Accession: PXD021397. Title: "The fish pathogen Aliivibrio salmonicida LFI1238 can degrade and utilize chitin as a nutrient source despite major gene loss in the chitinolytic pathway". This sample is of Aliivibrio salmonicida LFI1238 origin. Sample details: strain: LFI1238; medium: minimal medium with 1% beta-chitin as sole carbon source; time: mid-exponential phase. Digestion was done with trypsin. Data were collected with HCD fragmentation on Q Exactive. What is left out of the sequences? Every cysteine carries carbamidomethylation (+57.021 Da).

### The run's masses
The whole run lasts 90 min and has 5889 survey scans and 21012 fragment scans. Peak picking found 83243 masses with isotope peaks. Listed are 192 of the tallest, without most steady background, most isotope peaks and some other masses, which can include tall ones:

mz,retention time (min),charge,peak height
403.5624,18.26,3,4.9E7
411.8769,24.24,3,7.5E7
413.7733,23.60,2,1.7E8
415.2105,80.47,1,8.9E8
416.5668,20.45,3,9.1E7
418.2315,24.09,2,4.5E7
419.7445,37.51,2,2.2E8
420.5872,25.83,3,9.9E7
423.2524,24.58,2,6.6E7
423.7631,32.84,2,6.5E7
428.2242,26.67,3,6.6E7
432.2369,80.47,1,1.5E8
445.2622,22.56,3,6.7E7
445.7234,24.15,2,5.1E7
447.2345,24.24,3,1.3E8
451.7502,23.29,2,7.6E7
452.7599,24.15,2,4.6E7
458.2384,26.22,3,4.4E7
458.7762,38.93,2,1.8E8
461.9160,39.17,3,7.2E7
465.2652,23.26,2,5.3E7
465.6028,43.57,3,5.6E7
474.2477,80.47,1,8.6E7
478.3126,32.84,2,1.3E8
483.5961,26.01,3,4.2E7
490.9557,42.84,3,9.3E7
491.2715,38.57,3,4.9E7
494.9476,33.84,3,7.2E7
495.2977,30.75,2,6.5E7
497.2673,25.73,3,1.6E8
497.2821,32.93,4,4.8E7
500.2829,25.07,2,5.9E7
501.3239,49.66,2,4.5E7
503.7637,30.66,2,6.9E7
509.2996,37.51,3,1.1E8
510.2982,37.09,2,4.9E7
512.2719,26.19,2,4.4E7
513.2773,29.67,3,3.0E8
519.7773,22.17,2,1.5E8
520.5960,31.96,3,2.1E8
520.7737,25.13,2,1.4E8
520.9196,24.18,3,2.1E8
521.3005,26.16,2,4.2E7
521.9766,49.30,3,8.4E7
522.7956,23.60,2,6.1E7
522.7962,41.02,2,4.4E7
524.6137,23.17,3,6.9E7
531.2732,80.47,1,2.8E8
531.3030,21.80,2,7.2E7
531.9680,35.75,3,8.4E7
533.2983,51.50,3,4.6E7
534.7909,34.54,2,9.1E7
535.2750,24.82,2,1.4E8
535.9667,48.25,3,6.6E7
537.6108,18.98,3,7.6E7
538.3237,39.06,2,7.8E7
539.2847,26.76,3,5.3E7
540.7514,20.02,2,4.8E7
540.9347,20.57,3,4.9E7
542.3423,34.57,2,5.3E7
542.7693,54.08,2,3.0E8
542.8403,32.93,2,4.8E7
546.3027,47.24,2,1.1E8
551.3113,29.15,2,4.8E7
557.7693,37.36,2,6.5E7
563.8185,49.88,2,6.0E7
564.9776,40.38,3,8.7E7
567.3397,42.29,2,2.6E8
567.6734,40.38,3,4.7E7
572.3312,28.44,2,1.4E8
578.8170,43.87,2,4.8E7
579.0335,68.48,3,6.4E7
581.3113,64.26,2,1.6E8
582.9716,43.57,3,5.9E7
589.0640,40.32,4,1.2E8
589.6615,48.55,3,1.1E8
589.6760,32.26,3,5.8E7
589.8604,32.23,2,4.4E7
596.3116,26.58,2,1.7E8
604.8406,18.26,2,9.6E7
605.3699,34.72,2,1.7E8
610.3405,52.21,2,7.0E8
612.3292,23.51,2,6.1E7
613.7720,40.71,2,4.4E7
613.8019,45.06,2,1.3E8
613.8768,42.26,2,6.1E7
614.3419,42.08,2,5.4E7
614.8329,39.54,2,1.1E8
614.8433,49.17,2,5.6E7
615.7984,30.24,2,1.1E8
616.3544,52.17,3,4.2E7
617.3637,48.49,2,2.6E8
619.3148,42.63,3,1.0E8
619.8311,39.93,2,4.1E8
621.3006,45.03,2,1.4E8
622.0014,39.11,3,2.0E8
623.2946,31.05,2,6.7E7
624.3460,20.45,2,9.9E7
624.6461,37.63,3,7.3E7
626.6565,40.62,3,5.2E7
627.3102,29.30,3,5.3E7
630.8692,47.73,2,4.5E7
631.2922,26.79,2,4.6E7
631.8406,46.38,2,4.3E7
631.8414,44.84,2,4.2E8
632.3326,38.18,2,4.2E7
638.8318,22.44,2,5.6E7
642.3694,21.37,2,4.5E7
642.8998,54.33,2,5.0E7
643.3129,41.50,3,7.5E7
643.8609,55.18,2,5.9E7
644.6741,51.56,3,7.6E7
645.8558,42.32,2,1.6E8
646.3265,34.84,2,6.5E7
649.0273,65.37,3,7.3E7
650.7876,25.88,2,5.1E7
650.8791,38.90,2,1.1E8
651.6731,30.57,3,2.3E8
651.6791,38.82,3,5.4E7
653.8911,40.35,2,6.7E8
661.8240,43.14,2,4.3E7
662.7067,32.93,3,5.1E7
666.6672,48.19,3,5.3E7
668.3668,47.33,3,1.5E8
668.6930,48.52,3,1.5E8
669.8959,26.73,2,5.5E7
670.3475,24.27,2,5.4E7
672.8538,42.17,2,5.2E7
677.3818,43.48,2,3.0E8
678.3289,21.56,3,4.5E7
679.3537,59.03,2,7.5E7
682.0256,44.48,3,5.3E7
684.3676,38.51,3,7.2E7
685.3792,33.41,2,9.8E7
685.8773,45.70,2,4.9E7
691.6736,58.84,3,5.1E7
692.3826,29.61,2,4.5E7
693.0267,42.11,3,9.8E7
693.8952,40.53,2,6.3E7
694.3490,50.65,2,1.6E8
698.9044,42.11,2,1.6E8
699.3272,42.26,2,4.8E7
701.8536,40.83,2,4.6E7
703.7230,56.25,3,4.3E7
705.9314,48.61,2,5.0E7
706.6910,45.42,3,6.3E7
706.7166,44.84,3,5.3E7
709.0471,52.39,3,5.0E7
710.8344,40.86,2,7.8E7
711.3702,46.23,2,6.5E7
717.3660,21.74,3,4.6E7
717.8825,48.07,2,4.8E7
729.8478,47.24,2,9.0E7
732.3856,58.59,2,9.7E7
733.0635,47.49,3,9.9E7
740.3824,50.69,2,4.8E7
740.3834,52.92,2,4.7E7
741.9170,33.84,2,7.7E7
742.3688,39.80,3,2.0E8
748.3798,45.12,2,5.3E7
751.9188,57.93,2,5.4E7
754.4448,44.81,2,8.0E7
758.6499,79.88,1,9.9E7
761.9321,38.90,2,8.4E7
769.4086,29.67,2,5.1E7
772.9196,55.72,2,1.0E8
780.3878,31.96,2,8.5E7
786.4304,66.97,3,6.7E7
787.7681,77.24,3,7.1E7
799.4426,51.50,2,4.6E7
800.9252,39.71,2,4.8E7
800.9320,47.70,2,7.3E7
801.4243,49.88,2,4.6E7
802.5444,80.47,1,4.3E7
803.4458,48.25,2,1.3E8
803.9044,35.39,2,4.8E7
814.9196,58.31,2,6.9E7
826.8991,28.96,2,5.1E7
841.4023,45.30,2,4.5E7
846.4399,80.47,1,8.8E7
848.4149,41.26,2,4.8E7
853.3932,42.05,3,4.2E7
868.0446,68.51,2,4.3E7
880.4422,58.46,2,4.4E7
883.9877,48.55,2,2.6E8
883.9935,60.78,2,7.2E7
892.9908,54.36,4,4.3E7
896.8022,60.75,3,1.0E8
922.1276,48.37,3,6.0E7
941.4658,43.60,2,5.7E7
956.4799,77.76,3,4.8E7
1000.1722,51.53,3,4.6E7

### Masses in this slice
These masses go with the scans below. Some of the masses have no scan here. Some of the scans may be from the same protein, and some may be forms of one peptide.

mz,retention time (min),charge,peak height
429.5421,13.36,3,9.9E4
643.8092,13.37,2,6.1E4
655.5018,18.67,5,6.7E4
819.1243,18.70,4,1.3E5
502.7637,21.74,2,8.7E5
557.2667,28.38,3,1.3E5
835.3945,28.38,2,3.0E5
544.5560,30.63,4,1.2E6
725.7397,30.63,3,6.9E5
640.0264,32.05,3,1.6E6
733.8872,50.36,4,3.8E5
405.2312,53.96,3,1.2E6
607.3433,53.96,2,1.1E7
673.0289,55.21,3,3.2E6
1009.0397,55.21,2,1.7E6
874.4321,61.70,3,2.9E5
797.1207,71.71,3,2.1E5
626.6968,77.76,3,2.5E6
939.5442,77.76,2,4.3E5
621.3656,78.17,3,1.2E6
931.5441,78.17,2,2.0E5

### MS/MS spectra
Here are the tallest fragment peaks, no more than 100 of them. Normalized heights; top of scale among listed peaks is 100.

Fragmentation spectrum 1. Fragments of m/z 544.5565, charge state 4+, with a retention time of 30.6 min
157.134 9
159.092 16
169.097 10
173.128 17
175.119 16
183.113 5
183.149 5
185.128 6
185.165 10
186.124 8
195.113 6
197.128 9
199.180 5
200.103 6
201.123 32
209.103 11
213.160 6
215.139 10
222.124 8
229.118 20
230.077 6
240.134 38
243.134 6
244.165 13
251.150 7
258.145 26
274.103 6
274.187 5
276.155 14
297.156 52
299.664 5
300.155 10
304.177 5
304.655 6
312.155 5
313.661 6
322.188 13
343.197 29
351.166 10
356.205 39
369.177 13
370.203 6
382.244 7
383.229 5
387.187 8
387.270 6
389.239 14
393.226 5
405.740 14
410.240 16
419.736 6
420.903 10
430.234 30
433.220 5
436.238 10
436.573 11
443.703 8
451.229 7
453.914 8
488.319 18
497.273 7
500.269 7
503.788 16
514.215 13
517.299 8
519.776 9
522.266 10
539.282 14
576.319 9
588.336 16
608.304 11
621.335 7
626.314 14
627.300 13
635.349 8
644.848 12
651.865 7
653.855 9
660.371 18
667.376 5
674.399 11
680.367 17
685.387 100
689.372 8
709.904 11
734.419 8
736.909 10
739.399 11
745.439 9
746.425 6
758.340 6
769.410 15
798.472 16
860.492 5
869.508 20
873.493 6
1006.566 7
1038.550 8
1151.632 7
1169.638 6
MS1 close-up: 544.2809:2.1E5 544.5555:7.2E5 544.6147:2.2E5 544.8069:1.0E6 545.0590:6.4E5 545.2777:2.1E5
Peak assignments: {"internal AL-CO": 157.134, "internal PA": 169.097, "internal AL": 185.128, "internal IV-CO": 185.165, "internal AQ": 200.103, "internal VE-CO": 201.123, "internal HA": 209.103, "internal IV": 213.160, "internal EI-CO": 215.139, "internal VE": 229.118, "b2-H2O": 240.134, "internal EI": 243.134, "internal LH": 251.150, "b2": 258.145, "y2": 276.155, "internal PAQ": 297.156, "internal VEA": 300.155, "b5-H2O++": 313.661, "internal ALH": 322.188, "y6++": 343.197, "b3-H2O": 369.177, "b6-H2O++": 370.203, "b3": 387.187, "y3": 389.239, "internal ALHA": 393.226, "internal LPAQ": 410.240, "b7-H2O++": 419.736, "b11+++": 436.238, "b11+++ iso1": 436.573, "internal EALH": 451.229, "b4-H2O": 497.273, "y4-NH3": 500.269, "y9++": 503.788, "y4": 517.299, "b9-H2O++": 519.776, "internal PAQIE": 539.282, "b10-H2O++": 576.319, "y5": 588.336, "b5-H2O": 626.314, "b5-NH3": 627.300, "b11-H2O++": 644.848, "b11++": 653.855, "y12++": 660.371, "y6-H2O": 667.376, "b12-H2O++": 680.367, "y6": 685.387, "b12++": 689.372, "y13++": 709.904, "b13-H2O++": 736.909, "b6-H2O": 739.399, "y7": 798.472, "y8": 869.508, "y9": 1006.566, "b9-H2O": 1038.550, "b10-H2O": 1151.632, "b10": 1169.638}
Candidates:
* EKEKEIVEALHALPAQIEK [high, 99%]

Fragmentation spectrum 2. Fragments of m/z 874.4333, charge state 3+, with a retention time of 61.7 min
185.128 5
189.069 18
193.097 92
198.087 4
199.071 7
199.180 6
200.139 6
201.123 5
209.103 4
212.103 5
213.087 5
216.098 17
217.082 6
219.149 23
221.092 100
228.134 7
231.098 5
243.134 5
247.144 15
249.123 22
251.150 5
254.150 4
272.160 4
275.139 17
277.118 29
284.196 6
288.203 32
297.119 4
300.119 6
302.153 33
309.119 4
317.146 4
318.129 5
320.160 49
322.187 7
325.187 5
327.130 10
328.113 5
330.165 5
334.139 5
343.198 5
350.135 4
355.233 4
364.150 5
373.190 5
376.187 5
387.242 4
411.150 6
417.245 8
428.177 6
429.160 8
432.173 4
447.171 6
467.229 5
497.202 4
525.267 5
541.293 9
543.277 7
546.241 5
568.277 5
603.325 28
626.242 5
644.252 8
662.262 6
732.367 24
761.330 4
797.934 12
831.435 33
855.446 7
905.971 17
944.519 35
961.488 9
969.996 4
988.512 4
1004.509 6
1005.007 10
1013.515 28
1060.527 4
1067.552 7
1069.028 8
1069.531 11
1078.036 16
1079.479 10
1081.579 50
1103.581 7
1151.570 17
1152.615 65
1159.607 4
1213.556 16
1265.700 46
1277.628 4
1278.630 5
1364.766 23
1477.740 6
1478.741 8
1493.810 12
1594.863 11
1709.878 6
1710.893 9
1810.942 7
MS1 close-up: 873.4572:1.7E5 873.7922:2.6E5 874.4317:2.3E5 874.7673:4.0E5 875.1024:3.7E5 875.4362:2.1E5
Peak assignments: {"internal IA": 185.128, "a2": 193.097, "internal SQ-H2O": 198.087, "internal ES-H2O": 199.071, "internal AH": 209.103, "internal TE-H2O": 213.087, "internal SQ": 216.098, "internal ES": 217.082, "internal VF-CO": 219.149, "b2": 221.092, "internal TE": 231.098, "internal EL": 243.134, "internal VF": 247.144, "internal FE-CO": 249.123, "internal HL": 251.150, "internal FE": 277.118, "internal VIA": 284.196, "y2": 288.203, "internal TDT-H2O": 300.119, "b3-H2O": 302.153, "internal SQT": 317.146, "internal TDT": 318.129, "b3": 320.160, "internal IAH": 322.187, "internal TEV": 330.165, "internal FES": 364.150, "internal VFE": 376.187, "y3": 417.245, "internal SQTD": 432.173, "internal TDTE": 447.171, "b4": 467.229, "y8++": 541.293, "y4": 603.325, "y5": 732.367, "y13++": 797.934, "y6": 831.435, "y14++": 855.446, "y15++": 905.971, "y7": 944.519, "y16-NH3++": 961.488, "y16++": 969.996, "y17-H2O++": 1004.509, "y17-NH3++": 1005.007, "y17++": 1013.515, "y18-H2O++": 1069.028, "y18-NH3++": 1069.531, "y18++": 1078.036, "y8": 1081.579, "y19++": 1151.570, "y9": 1152.615, "y10": 1265.700, "y11": 1364.766, "y12": 1493.810, "y13": 1594.863, "y14": 1709.878, "y14 iso1": 1710.893, "y15": 1810.942}
Candidates:
* GYVFESQTDTEVIAHLVEWELR [high, 99%]

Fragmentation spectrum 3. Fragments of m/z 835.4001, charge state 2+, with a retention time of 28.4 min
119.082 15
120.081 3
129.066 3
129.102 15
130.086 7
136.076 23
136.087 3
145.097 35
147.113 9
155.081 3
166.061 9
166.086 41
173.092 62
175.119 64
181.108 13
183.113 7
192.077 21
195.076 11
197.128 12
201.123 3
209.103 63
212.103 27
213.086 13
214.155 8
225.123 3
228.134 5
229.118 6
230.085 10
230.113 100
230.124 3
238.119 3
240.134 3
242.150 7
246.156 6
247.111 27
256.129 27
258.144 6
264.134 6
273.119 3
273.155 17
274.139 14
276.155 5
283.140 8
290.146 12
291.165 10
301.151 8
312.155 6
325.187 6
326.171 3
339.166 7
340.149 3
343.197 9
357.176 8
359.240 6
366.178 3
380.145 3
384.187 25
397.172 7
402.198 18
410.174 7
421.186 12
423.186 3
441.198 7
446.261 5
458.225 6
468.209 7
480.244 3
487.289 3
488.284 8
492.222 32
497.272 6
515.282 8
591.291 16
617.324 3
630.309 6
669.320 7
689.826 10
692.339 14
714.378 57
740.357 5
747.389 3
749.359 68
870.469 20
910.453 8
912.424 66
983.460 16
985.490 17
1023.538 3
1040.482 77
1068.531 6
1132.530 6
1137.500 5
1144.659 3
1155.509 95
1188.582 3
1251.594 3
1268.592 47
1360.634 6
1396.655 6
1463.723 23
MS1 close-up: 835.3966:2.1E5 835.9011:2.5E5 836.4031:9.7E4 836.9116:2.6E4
Peak assignments: {"internal GA": 129.066, "imm Y": 136.076, "a2": 145.097, "b2-H2O": 155.081, "b2": 173.092, "y1": 175.119, "internal TV-H2O": 183.113, "internal TV": 201.123, "internal TQ-H2O": 212.103, "internal QL-CO": 214.155, "internal LD": 229.118, "internal TQ": 230.113, "internal GTV-H2O": 240.134, "internal QL": 242.150, "b3-H2O": 256.129, "internal GTV": 258.144, "y2-NH3": 273.119, "b3": 274.139, "internal ATQ-H2O": 283.140, "y2": 290.146, "internal ATQ": 301.151, "internal TQL-H2O": 325.187, "internal TQL": 343.197, "internal QLD": 357.176, "b4-H2O": 384.187, "b4": 402.198, "y3": 421.186, "internal TQLD": 458.225, "a5": 487.289, "y4": 492.222, "b5-H2O": 497.272, "b5": 515.282, "y5": 591.291, "b6": 630.309, "b7-H2O": 669.320, "y13-H2O++": 689.826, "y6": 692.339, "b8-H2O": 740.357, "y7": 749.359, "y8": 912.424, "y9": 983.460, "y10": 1040.482, "y11-H2O": 1137.500, "y11": 1155.509, "y12": 1268.592, "y13": 1396.655}
Candidates:
* TATQLDGAYGTVAMDR [high, 99%]

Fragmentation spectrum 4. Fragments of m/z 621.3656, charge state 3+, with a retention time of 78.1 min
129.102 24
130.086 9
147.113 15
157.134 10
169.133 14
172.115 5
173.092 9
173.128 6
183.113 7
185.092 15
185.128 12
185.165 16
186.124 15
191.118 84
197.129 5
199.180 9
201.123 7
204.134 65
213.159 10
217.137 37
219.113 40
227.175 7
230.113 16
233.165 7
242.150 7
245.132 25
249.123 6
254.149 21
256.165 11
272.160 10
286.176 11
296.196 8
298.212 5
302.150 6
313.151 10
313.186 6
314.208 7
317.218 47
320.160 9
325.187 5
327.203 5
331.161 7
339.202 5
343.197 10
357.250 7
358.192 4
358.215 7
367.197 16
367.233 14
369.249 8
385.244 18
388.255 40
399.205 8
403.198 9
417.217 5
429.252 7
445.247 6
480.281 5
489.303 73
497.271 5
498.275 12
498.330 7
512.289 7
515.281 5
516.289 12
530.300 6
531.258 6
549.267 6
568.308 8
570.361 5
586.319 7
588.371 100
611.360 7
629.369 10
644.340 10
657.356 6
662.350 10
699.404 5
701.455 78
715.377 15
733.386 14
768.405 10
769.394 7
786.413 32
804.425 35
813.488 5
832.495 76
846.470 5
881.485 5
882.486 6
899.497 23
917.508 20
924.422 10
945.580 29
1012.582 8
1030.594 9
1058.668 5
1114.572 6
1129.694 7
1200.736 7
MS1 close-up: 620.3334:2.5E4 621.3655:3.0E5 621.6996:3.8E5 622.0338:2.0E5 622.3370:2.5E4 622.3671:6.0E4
Peak assignments: {"y1-H2O": 129.102, "y1-NH3": 130.086, "y1": 147.113, "internal LA-CO": 157.134, "internal TA": 173.092, "internal VT-CO": 173.128, "internal VT-H2O": 183.113, "internal LA": 185.128, "internal LV-CO": 185.165, "y2-H2O": 186.124, "a2": 191.118, "internal LL-CO": 199.180, "internal VT": 201.123, "y2": 204.134, "internal LV": 213.159, "internal LM-CO": 217.137, "b2": 219.113, "internal LL": 227.175, "internal TQ": 230.113, "internal QL": 242.150, "internal LM": 245.132, "internal FT": 249.123, "internal VTA-H2O": 254.149, "internal LAA": 256.165, "internal VTA": 272.160, "y6-NH3++": 286.176, "internal LVT-H2O": 296.196, "internal ALL": 298.212, "b3-H2O": 302.150, "internal TTQ-H2O": 313.151, "internal QLA": 313.186, "internal LVT": 314.208, "y3": 317.218, "b3": 320.160, "internal TQL-H2O": 325.187, "internal TTQ": 331.161, "internal TQL": 343.197, "internal LLM": 358.215, "internal LAAL": 369.249, "internal LVTA": 385.244, "y4": 388.255, "b4-H2O": 403.198, "internal ALLM": 429.252, "internal MLVT": 445.247, "y5": 489.303, "b5-H2O": 531.258, "b5": 549.267, "y6-H2O": 570.361, "y6": 588.371, "b6-H2O": 644.340, "b6": 662.350, "y7": 701.455, "b7-H2O": 715.377, "b7": 733.386, "b8-H2O": 786.413, "b8": 804.425, "y16-H2O++": 813.488, "y8": 832.495, "b9-H2O": 899.497, "b9": 917.508, "y9": 945.580, "b10-H2O": 1012.582, "b10": 1030.594, "y10": 1058.668, "y11": 1129.694, "y12": 1200.736}
Candidates:
* AFTTQLAALLMLVTALGK [high, 99%]

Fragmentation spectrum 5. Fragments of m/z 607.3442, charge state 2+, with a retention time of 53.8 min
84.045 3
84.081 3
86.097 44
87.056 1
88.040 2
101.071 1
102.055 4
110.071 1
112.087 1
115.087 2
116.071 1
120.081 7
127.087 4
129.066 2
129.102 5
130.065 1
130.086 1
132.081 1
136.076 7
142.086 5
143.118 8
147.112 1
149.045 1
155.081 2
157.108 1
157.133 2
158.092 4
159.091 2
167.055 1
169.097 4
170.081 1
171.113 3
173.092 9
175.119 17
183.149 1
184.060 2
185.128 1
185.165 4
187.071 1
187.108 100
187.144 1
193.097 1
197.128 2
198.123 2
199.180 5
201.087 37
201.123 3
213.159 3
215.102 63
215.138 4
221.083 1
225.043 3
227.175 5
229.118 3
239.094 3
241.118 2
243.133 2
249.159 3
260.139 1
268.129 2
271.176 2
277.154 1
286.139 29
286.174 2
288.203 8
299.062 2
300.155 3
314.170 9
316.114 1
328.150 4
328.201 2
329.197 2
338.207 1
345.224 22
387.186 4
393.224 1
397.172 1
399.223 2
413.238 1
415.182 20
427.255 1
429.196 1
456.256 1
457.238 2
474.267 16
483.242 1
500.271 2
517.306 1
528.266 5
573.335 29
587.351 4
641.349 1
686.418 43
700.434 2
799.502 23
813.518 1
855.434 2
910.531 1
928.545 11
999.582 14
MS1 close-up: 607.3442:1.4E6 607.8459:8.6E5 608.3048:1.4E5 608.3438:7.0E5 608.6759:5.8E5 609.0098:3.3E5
Peak assignments: {"imm E-H2O": 84.045, "imm L/I": 86.097, "a1": 88.040, "imm E": 102.055, "imm R-NH3": 112.087, "internal VA-CO": 143.118, "y1-H2O": 157.108, "y1-NH3": 158.092, "internal VA": 171.113, "internal AE-CO": 173.092, "y1": 175.119, "internal LV-CO": 185.165, "internal EG": 187.071, "a2": 187.108, "internal IL-CO": 199.180, "internal AE": 201.087, "internal VE-CO": 201.123, "internal LV": 213.159, "b2": 215.102, "internal EI-CO": 215.138, "internal IL": 227.175, "internal VE": 229.118, "internal EI": 243.133, "b3-H2O": 268.129, "y2-NH3": 271.176, "b3": 286.139, "y2": 288.203, "internal VAE": 300.155, "internal AEI": 314.170, "y3-NH3": 328.201, "y3": 345.224, "a4": 387.186, "b4-H2O": 397.172, "internal LVEG": 399.223, "internal VAEI": 413.238, "b4": 415.182, "internal AEIL": 427.255, "y4-H2O": 456.256, "y4-NH3": 457.238, "y4": 474.267, "a5": 500.271, "b5": 528.266, "y5": 573.335, "b6": 641.349, "y6": 686.418, "y7": 799.502, "y8-H2O": 910.531, "y8": 928.545, "y9": 999.582}
Candidates:
* DVAEILVEGLR [high, 99%]

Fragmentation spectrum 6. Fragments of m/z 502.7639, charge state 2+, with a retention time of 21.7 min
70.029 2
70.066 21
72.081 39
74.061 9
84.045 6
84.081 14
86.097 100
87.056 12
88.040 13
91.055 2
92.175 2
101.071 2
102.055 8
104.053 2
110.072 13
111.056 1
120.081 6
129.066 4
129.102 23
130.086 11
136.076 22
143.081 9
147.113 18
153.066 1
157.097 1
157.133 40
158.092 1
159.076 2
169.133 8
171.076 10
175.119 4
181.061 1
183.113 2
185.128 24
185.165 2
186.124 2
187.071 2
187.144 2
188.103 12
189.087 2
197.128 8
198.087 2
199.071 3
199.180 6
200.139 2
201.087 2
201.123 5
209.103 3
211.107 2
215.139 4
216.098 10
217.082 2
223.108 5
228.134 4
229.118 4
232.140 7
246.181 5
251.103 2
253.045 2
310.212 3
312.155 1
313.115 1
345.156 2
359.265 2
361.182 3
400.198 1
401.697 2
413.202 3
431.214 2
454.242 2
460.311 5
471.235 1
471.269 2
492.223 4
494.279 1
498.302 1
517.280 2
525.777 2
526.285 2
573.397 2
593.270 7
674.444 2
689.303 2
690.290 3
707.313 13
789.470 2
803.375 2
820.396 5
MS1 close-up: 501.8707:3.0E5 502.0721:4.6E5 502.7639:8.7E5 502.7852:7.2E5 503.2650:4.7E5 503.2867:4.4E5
Peak assignments: {"imm T": 74.061, "imm E-H2O": 84.045, "imm L/I": 86.097, "imm N": 87.056, "imm E": 102.055, "imm M": 104.053, "a2": 157.133, "y1-NH3": 158.092, "y1": 175.119, "b2": 185.128, "y2": 232.140, "y6-H2O++": 345.156, "y3": 361.182, "y7-H2O++": 401.697, "y4": 492.223, "y5": 593.270, "y6-H2O": 689.303, "y6-NH3": 690.290, "y6": 707.313, "y7-NH3": 803.375, "y7": 820.396}
Candidates:
* ALINTMEGR [high, 99%]
Further peaks fit a co-eluting peptide: NTDTITLVK (2+), giving y1 147.113, b2 216.098, y2 246.181, y3 359.265, y4 460.311, y5 573.397, y6 674.444, y7 789.470

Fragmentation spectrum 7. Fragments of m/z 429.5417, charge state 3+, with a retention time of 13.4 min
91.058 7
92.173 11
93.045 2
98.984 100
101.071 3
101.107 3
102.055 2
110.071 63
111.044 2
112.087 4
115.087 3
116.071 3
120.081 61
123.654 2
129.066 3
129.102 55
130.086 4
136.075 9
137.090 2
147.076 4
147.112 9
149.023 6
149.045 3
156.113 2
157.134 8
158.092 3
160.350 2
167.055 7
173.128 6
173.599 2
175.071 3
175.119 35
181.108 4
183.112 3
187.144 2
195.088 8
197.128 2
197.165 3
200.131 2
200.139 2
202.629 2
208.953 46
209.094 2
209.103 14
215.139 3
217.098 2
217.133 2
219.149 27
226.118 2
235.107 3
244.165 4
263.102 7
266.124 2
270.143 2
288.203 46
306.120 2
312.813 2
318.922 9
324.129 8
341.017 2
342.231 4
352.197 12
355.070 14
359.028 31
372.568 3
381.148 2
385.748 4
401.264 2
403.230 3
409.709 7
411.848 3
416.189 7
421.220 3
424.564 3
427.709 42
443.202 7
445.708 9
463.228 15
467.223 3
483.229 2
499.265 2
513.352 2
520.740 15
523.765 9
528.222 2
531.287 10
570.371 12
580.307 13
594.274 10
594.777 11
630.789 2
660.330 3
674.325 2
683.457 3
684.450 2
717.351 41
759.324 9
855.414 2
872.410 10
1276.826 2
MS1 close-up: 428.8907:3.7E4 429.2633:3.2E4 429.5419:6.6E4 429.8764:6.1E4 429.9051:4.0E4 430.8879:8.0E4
Peak assignments: {"imm Q": 101.071, "imm E": 102.055, "imm H": 110.071, "imm R-NH3": 112.087, "imm F": 120.081, "y1-NH3": 158.092, "y1": 175.119, "a2": 219.149, "internal AHG": 266.124, "internal DAH": 324.129, "y3": 403.230, "y7++": 427.709, "y8++": 463.228, "b9-H2O++": 483.229, "y9++": 520.740, "y4": 531.287, "y10++": 594.274, "y10++ iso1": 594.777, "y5": 660.330, "y6": 717.351}
Candidates:
* VFDAHGEQVER [high, 99%]

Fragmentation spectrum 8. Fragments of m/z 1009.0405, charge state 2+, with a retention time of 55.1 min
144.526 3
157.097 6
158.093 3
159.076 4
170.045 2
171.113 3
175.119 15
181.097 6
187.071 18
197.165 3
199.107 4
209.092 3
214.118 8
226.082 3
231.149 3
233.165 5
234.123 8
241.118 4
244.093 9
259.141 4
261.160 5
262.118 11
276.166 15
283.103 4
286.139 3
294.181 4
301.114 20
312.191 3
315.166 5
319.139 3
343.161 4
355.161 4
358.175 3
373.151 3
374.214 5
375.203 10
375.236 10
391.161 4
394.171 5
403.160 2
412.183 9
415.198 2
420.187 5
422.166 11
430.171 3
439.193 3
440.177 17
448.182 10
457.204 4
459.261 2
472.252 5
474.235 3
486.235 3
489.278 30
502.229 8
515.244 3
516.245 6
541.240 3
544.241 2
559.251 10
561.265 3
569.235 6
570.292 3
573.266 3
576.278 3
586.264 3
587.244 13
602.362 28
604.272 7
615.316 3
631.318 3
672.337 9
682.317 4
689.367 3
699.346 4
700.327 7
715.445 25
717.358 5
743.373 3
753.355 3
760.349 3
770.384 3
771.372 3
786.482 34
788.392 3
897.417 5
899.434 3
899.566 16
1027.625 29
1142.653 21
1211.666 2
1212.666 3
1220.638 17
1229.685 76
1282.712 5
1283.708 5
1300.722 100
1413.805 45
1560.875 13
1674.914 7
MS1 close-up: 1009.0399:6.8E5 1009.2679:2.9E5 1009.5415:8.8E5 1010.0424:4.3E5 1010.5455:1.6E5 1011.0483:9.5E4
Peak assignments: {"b2": 157.097, "y1-NH3": 158.093, "internal AS": 159.076, "y1": 175.119, "internal GE": 187.071, "b3": 214.118, "internal EN-H2O": 226.082, "internal FL-CO": 233.165, "internal NF-CO": 234.123, "internal EN": 244.093, "y2-NH3": 259.141, "internal FL": 261.160, "internal NF": 262.118, "y2": 276.166, "internal GEN-H2O": 283.103, "internal VGE": 286.139, "internal GEN": 301.114, "a4": 315.166, "b4": 343.161, "internal ENF-H2O": 373.151, "internal NFL": 375.203, "y3": 375.236, "internal ENF": 391.161, "b5-H2O": 439.193, "b5-NH3": 440.177, "internal GENF": 448.182, "b5": 457.204, "y4-NH3": 472.252, "y4": 489.278, "a6": 576.278, "b6-H2O": 586.264, "b6-NH3": 587.244, "y5": 602.362, "b6": 604.272, "b7-H2O": 699.346, "b7-NH3": 700.327, "y6": 715.445, "b7": 717.358, "b8-H2O": 770.384, "b8-NH3": 771.372, "y7": 786.482, "b8": 788.392, "y8": 899.566, "y9": 1027.625, "y10": 1142.653, "y11-H2O": 1211.666, "y11-NH3": 1212.666, "y11": 1229.685, "y12-H2O": 1282.712, "y12-H2O iso1": 1283.708, "y12": 1300.722, "y13": 1413.805, "y14": 1560.875, "y15": 1674.914}
Candidates:
* GVGENFLASDQLALLNVTR [high, 99%]
Further peaks fit a co-eluting peptide: GVPTADHYTLQTSLPTIFIAGDASNQLPLLHEAADQAR (4+), giving y3 374.214, y6 631.318, y8 897.417, y11 1220.638

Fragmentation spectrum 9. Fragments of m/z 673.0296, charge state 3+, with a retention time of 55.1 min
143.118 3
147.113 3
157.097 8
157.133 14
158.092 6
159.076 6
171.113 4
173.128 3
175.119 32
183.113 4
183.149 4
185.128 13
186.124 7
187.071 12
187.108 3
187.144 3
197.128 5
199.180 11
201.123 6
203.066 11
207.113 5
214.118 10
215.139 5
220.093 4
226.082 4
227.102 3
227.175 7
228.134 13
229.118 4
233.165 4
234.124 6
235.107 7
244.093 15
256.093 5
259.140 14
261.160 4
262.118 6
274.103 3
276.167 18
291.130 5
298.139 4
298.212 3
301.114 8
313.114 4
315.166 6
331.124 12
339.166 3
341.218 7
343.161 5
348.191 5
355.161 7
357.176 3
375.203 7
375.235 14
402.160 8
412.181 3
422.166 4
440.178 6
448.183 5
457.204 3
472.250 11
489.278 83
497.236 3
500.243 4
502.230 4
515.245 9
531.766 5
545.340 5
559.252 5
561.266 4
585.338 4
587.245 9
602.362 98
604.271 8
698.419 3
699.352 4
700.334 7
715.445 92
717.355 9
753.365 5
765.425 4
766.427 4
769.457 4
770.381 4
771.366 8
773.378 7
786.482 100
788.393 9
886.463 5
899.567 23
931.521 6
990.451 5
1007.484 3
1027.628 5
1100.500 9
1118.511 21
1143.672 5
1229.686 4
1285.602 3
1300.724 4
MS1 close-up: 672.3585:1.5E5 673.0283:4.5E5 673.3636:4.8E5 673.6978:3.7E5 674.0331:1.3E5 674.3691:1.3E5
Same neutral mass as scan 8, in a different charge state and at about the same time. The peaks in common include scan 8's y4, y5, y6, y7, y8, y9, y11 and y12.
Peak assignments: {"b2": 157.097, "internal LA-CO": 157.133, "y1-NH3": 158.092, "internal AS": 159.076, "internal VT-CO": 173.128, "y1": 175.119, "internal VT-H2O": 183.113, "internal LA": 185.128, "a3": 186.124, "internal GE": 187.071, "internal LL-CO": 199.180, "internal VT": 201.123, "internal SD": 203.066, "b3": 214.118, "internal EN-H2O": 226.082, "internal LL": 227.175, "internal LN": 228.134, "internal FL-CO": 233.165, "internal NF-CO": 234.124, "internal EN": 244.093, "internal ASD-H2O": 256.093, "y2-NH3": 259.140, "internal FL": 261.160, "internal NF": 262.118, "internal ASD": 274.103, "y2": 276.167, "internal LAL": 298.212, "internal GEN": 301.114, "internal SDQ-H2O": 313.114, "a4": 315.166, "internal SDQ": 331.124, "internal LLN": 341.218, "b4": 343.161, "internal DQL": 357.176, "internal NFL": 375.203, "y3": 375.235, "internal ASDQ": 402.160, "b5-NH3": 440.178, "internal GENF": 448.183, "b5": 457.204, "y4-NH3": 472.250, "y4": 489.278, "y5-NH3": 585.338, "b6-NH3": 587.245, "y5": 602.362, "b6": 604.271, "y6-NH3": 698.419, "b7-H2O": 699.352, "b7-NH3": 700.334, "y6": 715.445, "b7": 717.355, "y7-NH3": 769.457, "b8-H2O": 770.381, "b8-NH3": 771.366, "y7": 786.482, "b8": 788.393, "y8": 899.567, "b10": 990.451, "y9": 1027.628, "b11-H2O": 1100.500, "b11": 1118.511, "y11": 1229.686, "b13-NH3": 1285.602, "y12": 1300.724}
Candidates:
* GVGENFLASDQLALLNVTR [high, 99%]

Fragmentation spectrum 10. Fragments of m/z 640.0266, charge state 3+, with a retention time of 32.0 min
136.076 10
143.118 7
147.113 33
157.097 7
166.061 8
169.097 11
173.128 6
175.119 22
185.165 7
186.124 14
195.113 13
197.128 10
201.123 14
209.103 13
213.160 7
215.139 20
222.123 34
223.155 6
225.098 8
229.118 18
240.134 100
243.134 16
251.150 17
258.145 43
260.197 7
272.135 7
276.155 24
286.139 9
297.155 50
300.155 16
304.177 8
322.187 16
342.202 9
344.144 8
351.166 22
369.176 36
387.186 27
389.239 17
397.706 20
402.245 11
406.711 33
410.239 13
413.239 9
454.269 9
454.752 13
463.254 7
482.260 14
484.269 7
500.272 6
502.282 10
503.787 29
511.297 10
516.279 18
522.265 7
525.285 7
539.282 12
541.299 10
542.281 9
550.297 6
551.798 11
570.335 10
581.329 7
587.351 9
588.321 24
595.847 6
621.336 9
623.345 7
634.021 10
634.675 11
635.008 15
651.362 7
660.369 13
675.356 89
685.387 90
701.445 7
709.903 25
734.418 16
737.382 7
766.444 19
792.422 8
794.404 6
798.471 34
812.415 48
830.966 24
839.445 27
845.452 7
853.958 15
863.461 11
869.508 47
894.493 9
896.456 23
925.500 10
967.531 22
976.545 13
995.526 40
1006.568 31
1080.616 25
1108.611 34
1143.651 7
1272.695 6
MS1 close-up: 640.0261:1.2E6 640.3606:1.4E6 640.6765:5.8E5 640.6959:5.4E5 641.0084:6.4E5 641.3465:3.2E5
Relative to scan 1, this peptide measures about 257.14 Da lighter. The peaks in common include scan 1's y3, y6, y7, y8, y9, y9++, y12++ and y13++. Moved by the same mass, divided by the ion's charge: scan 1's b11++ to 525.285 (b9++ here).
Peak assignments: {"y1": 147.113, "b2-H2O": 240.134, "b2": 258.145, "y2": 276.155, "internal PAQ": 297.155, "internal VEA": 300.155, "internal ALH": 322.187, "internal EIV": 342.202, "b3-H2O": 369.176, "b3": 387.186, "y3": 389.239, "internal LPAQ": 410.239, "internal IVEA": 413.239, "b4-H2O": 482.260, "b4": 500.272, "y9++": 503.787, "y14+++": 511.297, "b9-H2O++": 516.279, "b9++": 525.285, "internal PAQIE": 539.282, "b10-H2O++": 551.798, "b5-H2O": 581.329, "y11++": 595.847, "p-H2O+++": 634.021, "y12-H2O++": 651.362, "y12++": 660.369, "y6": 685.387, "y13++": 709.903, "y14++": 766.444, "y7": 798.471, "y15++": 830.966, "y8": 869.508, "b8-H2O": 894.493, "y9": 1006.568}
Candidates:
* EKEIVEALHALPAQIEK [high, 99%]
Further peaks fit a co-eluting peptide: GGVSLRPGDGVIHSWLNR (3+), giving y1 175.119, y3 402.245, b6 570.335, y4 588.321, y5 675.356, y6 812.415, b10 896.456, y7 925.500, b11 995.526, b12 1108.611

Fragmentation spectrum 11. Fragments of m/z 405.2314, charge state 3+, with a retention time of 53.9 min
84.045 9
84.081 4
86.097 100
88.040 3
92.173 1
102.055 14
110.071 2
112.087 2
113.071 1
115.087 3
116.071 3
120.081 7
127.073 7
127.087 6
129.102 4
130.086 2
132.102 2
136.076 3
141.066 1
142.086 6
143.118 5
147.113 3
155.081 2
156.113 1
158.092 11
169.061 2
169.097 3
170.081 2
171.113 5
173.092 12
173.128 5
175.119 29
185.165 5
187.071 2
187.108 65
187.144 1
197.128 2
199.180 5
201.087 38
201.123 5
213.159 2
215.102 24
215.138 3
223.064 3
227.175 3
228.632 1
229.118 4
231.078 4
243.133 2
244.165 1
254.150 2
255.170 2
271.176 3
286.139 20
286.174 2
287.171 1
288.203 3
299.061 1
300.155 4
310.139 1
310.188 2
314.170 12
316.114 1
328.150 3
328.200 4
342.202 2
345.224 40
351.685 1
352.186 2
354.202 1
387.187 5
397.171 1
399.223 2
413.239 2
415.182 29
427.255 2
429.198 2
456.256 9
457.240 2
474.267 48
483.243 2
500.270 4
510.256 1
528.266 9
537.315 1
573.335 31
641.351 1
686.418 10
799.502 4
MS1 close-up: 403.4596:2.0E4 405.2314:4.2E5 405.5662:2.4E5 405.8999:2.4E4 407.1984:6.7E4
The same neutral mass as scan 5, at another charge and at about the same time. Shared peaks include that scan's b6, y1, y2, y3, y4, y5, y6 and y7.
Peak assignments: {"imm E-H2O": 84.045, "imm L/I": 86.097, "a1": 88.040, "imm E": 102.055, "imm R-NH3": 112.087, "internal VA-CO": 143.118, "y1-NH3": 158.092, "internal EG-H2O": 169.061, "internal VA": 171.113, "internal AE-CO": 173.092, "y1": 175.119, "internal LV-CO": 185.165, "internal EG": 187.071, "a2": 187.108, "internal IL-CO": 199.180, "internal AE": 201.087, "internal VE-CO": 201.123, "internal LV": 213.159, "b2": 215.102, "internal EI-CO": 215.138, "internal IL": 227.175, "y4-H2O++": 228.632, "internal VE": 229.118, "internal EI": 243.133, "y2-NH3": 271.176, "b3": 286.139, "y5++": 287.171, "y2": 288.203, "internal VAE": 300.155, "y8+++": 310.188, "internal AEI": 314.170, "y3-NH3": 328.200, "internal LVE": 342.202, "y3": 345.224, "a4": 387.187, "b4-H2O": 397.171, "p-H2O+++": 399.223, "internal VAEI": 413.239, "b4": 415.182, "internal AEIL": 427.255, "y4-H2O": 456.256, "y4-NH3": 457.240, "y4": 474.267, "a5": 500.270, "b5-H2O": 510.256, "b5": 528.266, "y5": 573.335, "b6": 641.351, "y6": 686.418, "y7": 799.502}
Candidates:
* DVAEILVEGLR [high, 99%]

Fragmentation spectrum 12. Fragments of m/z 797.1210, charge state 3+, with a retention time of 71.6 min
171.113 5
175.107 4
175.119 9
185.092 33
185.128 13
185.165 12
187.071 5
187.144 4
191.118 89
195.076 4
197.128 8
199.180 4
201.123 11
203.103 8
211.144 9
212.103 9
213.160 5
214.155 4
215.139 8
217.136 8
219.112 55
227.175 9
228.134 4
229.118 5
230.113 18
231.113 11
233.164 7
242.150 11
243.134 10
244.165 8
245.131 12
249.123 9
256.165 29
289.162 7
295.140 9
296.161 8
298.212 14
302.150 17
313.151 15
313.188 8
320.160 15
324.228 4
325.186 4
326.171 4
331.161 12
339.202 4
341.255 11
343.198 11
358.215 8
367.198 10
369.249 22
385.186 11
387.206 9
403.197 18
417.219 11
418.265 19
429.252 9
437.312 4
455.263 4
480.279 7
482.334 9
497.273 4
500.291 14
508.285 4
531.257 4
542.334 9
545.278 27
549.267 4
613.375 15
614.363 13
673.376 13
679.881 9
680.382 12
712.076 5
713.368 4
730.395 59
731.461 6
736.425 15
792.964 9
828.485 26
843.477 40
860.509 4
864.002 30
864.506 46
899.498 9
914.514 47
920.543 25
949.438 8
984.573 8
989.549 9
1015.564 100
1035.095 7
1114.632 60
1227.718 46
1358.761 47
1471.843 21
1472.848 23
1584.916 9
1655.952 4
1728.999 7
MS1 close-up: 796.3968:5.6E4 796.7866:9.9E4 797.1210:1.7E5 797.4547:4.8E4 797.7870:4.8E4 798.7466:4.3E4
Peak assignments: {"internal LG": 171.113, "internal TT-CO": 175.107, "y1": 175.119, "internal TT-H2O": 185.092, "internal LA": 185.128, "internal LV-CO": 185.165, "a2": 191.118, "internal LL-CO": 199.180, "internal VT": 201.123, "internal TT": 203.103, "internal TQ-H2O": 212.103, "internal LV": 213.160, "internal QL-CO": 214.155, "internal LM-CO": 217.136, "b2": 219.112, "internal LL": 227.175, "internal TQ": 230.113, "internal FT-H2O": 231.113, "internal QL": 242.150, "internal LM": 245.131, "internal FT": 249.123, "internal LAA": 256.165, "y2": 289.162, "internal ALL": 298.212, "b3-H2O": 302.150, "internal TTQ-H2O": 313.151, "internal QLA": 313.188, "b3": 320.160, "internal TQL-H2O": 325.186, "internal TTQ": 331.161, "internal TQL": 343.198, "internal LLM": 358.215, "internal LAAL": 369.249, "b4-H2O": 403.197, "y3": 417.219, "internal ALLM": 429.252, "y9++": 508.285, "b5-H2O": 531.257, "y4": 545.278, "b5": 549.267, "y11++": 614.363, "y5": 673.376, "y12++": 679.881, "y12++ iso1": 680.382, "y6-NH3": 713.368, "y6": 730.395, "y13++": 736.425, "y14++": 792.964, "y15++": 828.485, "y7": 843.477, "y16++": 864.002, "y16++ iso1": 864.506, "b9-H2O": 899.498, "y8": 914.514, "y17++": 920.543, "y18++": 984.573, "y9": 1015.564, "y19++": 1035.095, "y10": 1114.632, "y11": 1227.718, "y12": 1358.761, "y13": 1471.843, "y13 iso1": 1472.848, "y14": 1584.916, "y15": 1655.952}
Candidates:
* AFTTQLAALLMLVTALGKQQNR picked at isotope +1 [high, 99%]

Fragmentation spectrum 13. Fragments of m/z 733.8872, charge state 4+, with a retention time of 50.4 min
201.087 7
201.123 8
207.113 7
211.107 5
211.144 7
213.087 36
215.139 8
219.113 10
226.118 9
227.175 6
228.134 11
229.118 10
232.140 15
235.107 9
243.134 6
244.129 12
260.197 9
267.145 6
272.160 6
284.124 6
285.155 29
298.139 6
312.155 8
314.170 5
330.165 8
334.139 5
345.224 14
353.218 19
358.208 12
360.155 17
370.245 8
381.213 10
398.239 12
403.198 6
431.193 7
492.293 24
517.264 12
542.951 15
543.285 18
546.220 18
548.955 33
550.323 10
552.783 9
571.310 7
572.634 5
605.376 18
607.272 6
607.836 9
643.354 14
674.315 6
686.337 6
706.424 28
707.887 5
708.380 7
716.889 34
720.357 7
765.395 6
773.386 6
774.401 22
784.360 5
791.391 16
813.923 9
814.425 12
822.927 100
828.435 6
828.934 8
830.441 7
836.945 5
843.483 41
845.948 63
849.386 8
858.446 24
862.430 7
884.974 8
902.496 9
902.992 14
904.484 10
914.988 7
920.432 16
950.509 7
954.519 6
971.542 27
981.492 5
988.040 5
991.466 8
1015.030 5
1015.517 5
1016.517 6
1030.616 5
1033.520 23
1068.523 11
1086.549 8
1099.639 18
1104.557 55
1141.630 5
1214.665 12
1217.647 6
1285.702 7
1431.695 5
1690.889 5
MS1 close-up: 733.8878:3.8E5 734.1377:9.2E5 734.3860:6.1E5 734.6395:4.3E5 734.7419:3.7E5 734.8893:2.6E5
Peak assignments: {"internal EA": 201.087, "internal LS": 201.123, "internal SF-CO": 207.113, "internal PD": 213.087, "internal TL": 215.139, "internal FA": 219.113, "y2": 232.140, "internal SF": 235.107, "internal EI": 243.134, "internal DK": 244.129, "b3": 272.160, "internal APD": 284.124, "internal IEA": 314.170, "internal DFA": 334.139, "y3": 345.224, "internal ALAP": 353.218, "internal PDF": 360.155, "internal APDF": 431.193, "y4": 492.293, "b9++": 517.264, "internal PDFAD": 546.220, "y14+++": 548.955, "y9++": 550.323, "b10++": 552.783, "y15+++": 572.634, "y5": 605.376, "y10++": 607.836, "y11++": 643.354, "internal PDFADK": 674.315, "y6": 706.424, "y12-H2O++": 707.887, "y12-NH3++": 708.380, "y12++": 716.889, "y13-H2O++": 765.395, "b7-H2O": 773.386, "y13++": 774.401, "b7": 791.391, "y14-H2O++": 813.923, "y14-H2O++ iso1": 814.425, "y14++": 822.927, "y7": 843.483, "y15++": 858.446, "b8": 904.484, "y16++": 914.988, "y17++": 950.509, "y8-NH3": 954.519, "y8": 971.542, "b18++": 981.492, "y18++": 1015.030, "b9-H2O": 1015.517, "b9-H2O iso1": 1016.517, "b9": 1033.520, "b10-H2O": 1086.549, "y9": 1099.639, "b10": 1104.557, "y10": 1214.665, "b11": 1217.647, "y11": 1285.702}
Candidates:
* ALSFDKEIEALAPDFADKQHTLFLGR [high, 99%]

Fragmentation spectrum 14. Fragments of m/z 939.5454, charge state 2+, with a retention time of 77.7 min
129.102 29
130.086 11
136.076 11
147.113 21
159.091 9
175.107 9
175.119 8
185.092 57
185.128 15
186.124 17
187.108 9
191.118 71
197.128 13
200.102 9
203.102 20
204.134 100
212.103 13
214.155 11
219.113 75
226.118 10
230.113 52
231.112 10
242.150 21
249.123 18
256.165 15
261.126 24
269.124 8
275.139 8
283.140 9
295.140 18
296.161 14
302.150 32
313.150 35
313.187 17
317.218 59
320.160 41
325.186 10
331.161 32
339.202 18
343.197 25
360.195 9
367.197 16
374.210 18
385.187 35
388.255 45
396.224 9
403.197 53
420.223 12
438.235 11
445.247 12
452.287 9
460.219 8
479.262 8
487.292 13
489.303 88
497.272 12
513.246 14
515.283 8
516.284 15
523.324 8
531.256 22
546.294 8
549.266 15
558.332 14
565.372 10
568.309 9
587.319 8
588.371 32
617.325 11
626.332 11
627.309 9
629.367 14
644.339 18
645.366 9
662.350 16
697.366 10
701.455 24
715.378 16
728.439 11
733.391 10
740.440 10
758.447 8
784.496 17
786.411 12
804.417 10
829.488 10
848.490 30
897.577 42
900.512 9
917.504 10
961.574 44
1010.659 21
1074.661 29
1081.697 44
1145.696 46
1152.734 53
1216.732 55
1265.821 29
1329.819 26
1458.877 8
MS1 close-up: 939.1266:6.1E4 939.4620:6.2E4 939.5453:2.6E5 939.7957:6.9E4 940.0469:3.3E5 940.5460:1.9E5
Relative to scan 4, this peptide measures about 16.00 Da heavier. The peaks in common include that scan's b9, y1, y2, y3, y4, y5, y6 and y7. Shifted by that mass: scan 4's y8 to 848.490, y9 to 961.574, y10 to 1074.661, y11 to 1145.696, y12 to 1216.732.
Peak assignments: {"y1-H2O": 129.102, "y1-NH3": 130.086, "y1": 147.113, "internal TT-CO": 175.107, "internal TT-H2O": 185.092, "internal LA": 185.128, "y2-H2O": 186.124, "y2-NH3": 187.108, "a2": 191.118, "internal TT": 203.102, "y2": 204.134, "internal TQ-H2O": 212.103, "internal QL-CO": 214.155, "b2": 219.113, "internal TQ": 230.113, "internal FT-H2O": 231.112, "internal QL": 242.150, "internal FT": 249.123, "internal LAA": 256.165, "internal LM[Oxidation]": 261.126, "b3-H2O": 302.150, "internal TTQ-H2O": 313.150, "internal QLA": 313.187, "y3": 317.218, "b3": 320.160, "internal TQL-H2O": 325.186, "internal TTQ": 331.161, "internal TQL": 343.197, "internal M[Oxidation]LV": 360.195, "internal LLM[Oxidation]": 374.210, "y4": 388.255, "b4-H2O": 403.197, "internal ALLM[Oxidation]": 445.247, "internal LLM[Oxidation]L": 487.292, "y5": 489.303, "b5-H2O": 531.256, "b5": 549.266, "y6": 588.371, "b6-H2O": 644.339, "b6": 662.350, "y7": 701.455, "b7-H2O": 715.378, "b7": 733.391, "y8-CH4SO": 784.496, "b8-H2O": 786.411, "b8": 804.417, "y8": 848.490, "y9-CH4SO": 897.577, "b9": 917.504, "y9": 961.574, "y10-CH4SO": 1010.659, "y10": 1074.661, "y11-CH4SO": 1081.697, "y11": 1145.696, "y12-CH4SO": 1152.734, "y12": 1216.732, "y13-CH4SO": 1265.821, "y13": 1329.819}
Candidates:
* AFTTQLAALLM[Oxidation]LVTALGK [high, 99%]

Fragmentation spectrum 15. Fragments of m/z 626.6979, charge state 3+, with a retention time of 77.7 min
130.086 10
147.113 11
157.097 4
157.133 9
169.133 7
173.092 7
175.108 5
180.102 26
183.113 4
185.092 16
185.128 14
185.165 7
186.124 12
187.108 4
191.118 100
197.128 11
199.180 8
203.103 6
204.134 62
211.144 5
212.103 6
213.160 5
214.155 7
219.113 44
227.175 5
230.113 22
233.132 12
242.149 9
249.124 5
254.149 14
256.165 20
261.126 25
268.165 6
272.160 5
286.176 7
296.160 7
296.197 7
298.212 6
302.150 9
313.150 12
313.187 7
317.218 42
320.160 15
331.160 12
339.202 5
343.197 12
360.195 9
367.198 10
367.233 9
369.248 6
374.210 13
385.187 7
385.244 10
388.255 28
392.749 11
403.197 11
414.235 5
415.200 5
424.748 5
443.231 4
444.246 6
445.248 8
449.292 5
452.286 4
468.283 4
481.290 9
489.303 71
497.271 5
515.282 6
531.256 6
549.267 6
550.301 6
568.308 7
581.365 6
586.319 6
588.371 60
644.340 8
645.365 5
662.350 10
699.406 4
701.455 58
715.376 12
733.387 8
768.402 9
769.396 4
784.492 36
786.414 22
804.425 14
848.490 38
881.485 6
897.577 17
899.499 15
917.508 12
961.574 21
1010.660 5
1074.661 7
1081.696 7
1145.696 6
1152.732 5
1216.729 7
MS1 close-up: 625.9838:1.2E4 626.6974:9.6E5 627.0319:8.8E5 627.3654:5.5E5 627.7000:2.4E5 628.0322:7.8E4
Same neutral mass as scan 14, in a different charge state and at about the same time. Shared peaks include scan 14's y5, y6, y7, y8, y9, y10, y11 and y12.
Peak assignments: {"y1-NH3": 130.086, "y1": 147.113, "internal LA-CO": 157.133, "internal TA": 173.092, "internal TT-CO": 175.108, "internal TT-H2O": 185.092, "internal LA": 185.128, "internal LV-CO": 185.165, "y2-H2O": 186.124, "y2-NH3": 187.108, "a2": 191.118, "internal LL-CO": 199.180, "internal TT": 203.103, "y2": 204.134, "internal TQ-H2O": 212.103, "internal LV": 213.160, "internal QL-CO": 214.155, "b2": 219.113, "internal LL": 227.175, "internal TQ": 230.113, "internal LM[Oxidation]-CO": 233.132, "internal QL": 242.149, "internal FT": 249.124, "internal VTA-H2O": 254.149, "internal LAA": 256.165, "internal LM[Oxidation]": 261.126, "internal VTA": 272.160, "y6-NH3++": 286.176, "internal ALL": 298.212, "b3-H2O": 302.150, "internal TTQ-H2O": 313.150, "internal QLA": 313.187, "y3": 317.218, "b3": 320.160, "internal TTQ": 331.160, "internal TQL": 343.197, "internal M[Oxidation]LV": 360.195, "internal LAAL": 369.248, "internal LLM[Oxidation]": 374.210, "internal LVTA": 385.244, "y4": 388.255, "y8-CH4SO++": 392.749, "b4-H2O": 403.197, "internal TQLA": 414.235, "y8++": 424.748, "internal TTQL": 444.246, "internal ALLM[Oxidation]": 445.248, "y9-CH4SO++": 449.292, "y9++": 481.290, "y5": 489.303, "b5-H2O": 531.256, "b5": 549.267, "y6": 588.371, "b6-H2O": 644.340, "b6": 662.350, "y7": 701.455, "b7-H2O": 715.376, "b7": 733.387, "y8-CH4SO": 784.492, "b8-H2O": 786.414, "b8": 804.425, "y8": 848.490, "y9-CH4SO": 897.577, "b9-H2O": 899.499, "b9": 917.508, "y9": 961.574, "y10-CH4SO": 1010.660, "y10": 1074.661, "y11-CH4SO": 1081.696, "y11": 1145.696, "y12-CH4SO": 1152.732, "y12": 1216.729}
Candidates:
* AFTTQLAALLM[Oxidation]LVTALGK [high, 99%]

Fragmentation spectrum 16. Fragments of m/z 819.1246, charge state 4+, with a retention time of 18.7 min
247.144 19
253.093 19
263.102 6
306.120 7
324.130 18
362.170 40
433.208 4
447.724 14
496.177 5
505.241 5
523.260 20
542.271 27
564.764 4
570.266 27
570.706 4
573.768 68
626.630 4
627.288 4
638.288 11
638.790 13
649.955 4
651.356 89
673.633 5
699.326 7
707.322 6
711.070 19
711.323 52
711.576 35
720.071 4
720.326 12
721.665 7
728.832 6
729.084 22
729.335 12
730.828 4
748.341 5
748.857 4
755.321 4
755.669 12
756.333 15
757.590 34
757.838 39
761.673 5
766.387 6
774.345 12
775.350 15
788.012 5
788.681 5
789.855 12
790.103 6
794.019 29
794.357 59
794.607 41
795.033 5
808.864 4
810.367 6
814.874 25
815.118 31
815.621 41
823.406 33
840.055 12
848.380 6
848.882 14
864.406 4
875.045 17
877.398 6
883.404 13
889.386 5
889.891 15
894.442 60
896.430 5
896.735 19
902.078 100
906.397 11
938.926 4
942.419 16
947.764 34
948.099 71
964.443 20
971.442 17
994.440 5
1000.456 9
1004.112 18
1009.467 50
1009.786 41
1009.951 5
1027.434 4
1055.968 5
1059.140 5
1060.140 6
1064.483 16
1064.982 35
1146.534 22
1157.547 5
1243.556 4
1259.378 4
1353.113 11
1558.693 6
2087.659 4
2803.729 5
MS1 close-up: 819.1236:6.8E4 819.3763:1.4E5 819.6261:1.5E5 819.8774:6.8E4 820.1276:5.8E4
Peak assignments: {"b2": 247.144, "internal HD": 253.093, "internal FD": 263.102, "internal DAH": 324.130, "b3": 362.170, "b4": 433.208, "y8++": 447.724, "y9++": 505.241, "y4": 523.260, "a5": 542.271, "y10-H2O++": 564.764, "b5": 570.266, "y10++": 573.768, "b6": 627.288, "y11++": 638.288, "y11++ iso1": 638.790, "y5": 651.356, "b12++": 699.326, "y26++++": 728.832, "y13++": 730.828, "b13++": 748.857, "b20+++": 755.669, "b7": 756.333, "y27++++": 757.590, "y27++++ iso1": 757.838, "y6": 766.387, "y14++": 774.345, "b21+++": 794.019, "y28++++": 794.357, "y28++++ iso1": 794.607, "p-NH3++++": 814.874, "p-NH3++++ iso1": 815.118, "y7": 823.406, "y22+++": 840.055, "b24+++": 875.045, "y16++": 889.386, "y8": 894.442, "y24+++": 902.078, "y17++": 938.926, "y25+++": 947.764, "y25+++ iso1": 948.099, "b17++": 964.443, "y26+++": 971.442, "y18-H2O++": 994.440, "y9": 1009.467, "y27+++": 1009.786, "b19-NH3++": 1055.968, "b19++": 1064.483, "b19++ iso1": 1064.982, "y10": 1146.534}
Candidates:
* VFDAHGEQVEREVTESNAEHDAGDKGQYR [high, 99%]

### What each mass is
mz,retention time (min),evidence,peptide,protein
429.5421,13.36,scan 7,VFDAHGEQVER,glmS
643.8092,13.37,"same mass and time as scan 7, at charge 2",VFDAHGEQVER,glmS
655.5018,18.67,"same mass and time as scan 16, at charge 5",VFDAHGEQVEREVTESNAEHDAGDKGQYR,glmS
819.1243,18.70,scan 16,VFDAHGEQVEREVTESNAEHDAGDKGQYR,glmS
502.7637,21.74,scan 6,ALINTMEGR,glmS
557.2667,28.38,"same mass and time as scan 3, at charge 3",TATQLDGAYGTVAMDR,glmS
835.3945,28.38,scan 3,TATQLDGAYGTVAMDR,glmS
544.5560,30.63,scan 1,EKEKEIVEALHALPAQIEK,glmS
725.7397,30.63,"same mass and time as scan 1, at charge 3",EKEKEIVEALHALPAQIEK,glmS
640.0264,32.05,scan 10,EKEIVEALHALPAQIEK,glmS
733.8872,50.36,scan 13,ALSFDKEIEALAPDFADKQHTLFLGR,glmS
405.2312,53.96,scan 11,DVAEILVEGLR,glmS
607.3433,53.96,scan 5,DVAEILVEGLR,glmS
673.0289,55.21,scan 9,GVGENFLASDQLALLNVTR,glmS
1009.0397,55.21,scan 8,GVGENFLASDQLALLNVTR,glmS
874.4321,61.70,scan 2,GYVFESQTDTEVIAHLVEWELR,glmS
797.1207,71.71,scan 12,AFTTQLAALLMLVTALGKQQNR picked at isotope +1,glmS
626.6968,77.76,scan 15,AFTTQLAALLM[Oxidation]LVTALGK,glmS
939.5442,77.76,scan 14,AFTTQLAALLM[Oxidation]LVTALGK,glmS
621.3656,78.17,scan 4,AFTTQLAALLMLVTALGK,glmS
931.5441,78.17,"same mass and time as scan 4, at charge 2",AFTTQLAALLMLVTALGK,glmS

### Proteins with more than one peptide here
- Scans 1, 2, 3, 4, 5, 6, 7, 8, 9, 10, 11, 12, 13, 14, 15 and 16: 12 peptides of Glutamine--fructose-6-phosphate aminotransferase [isomerizing] (glmS, B6EN88). These scans cover residues 12-22, 116-137, 149-164, 184-202, 222-250, 263-271, 405-426 and 430-474 of its 610 residues.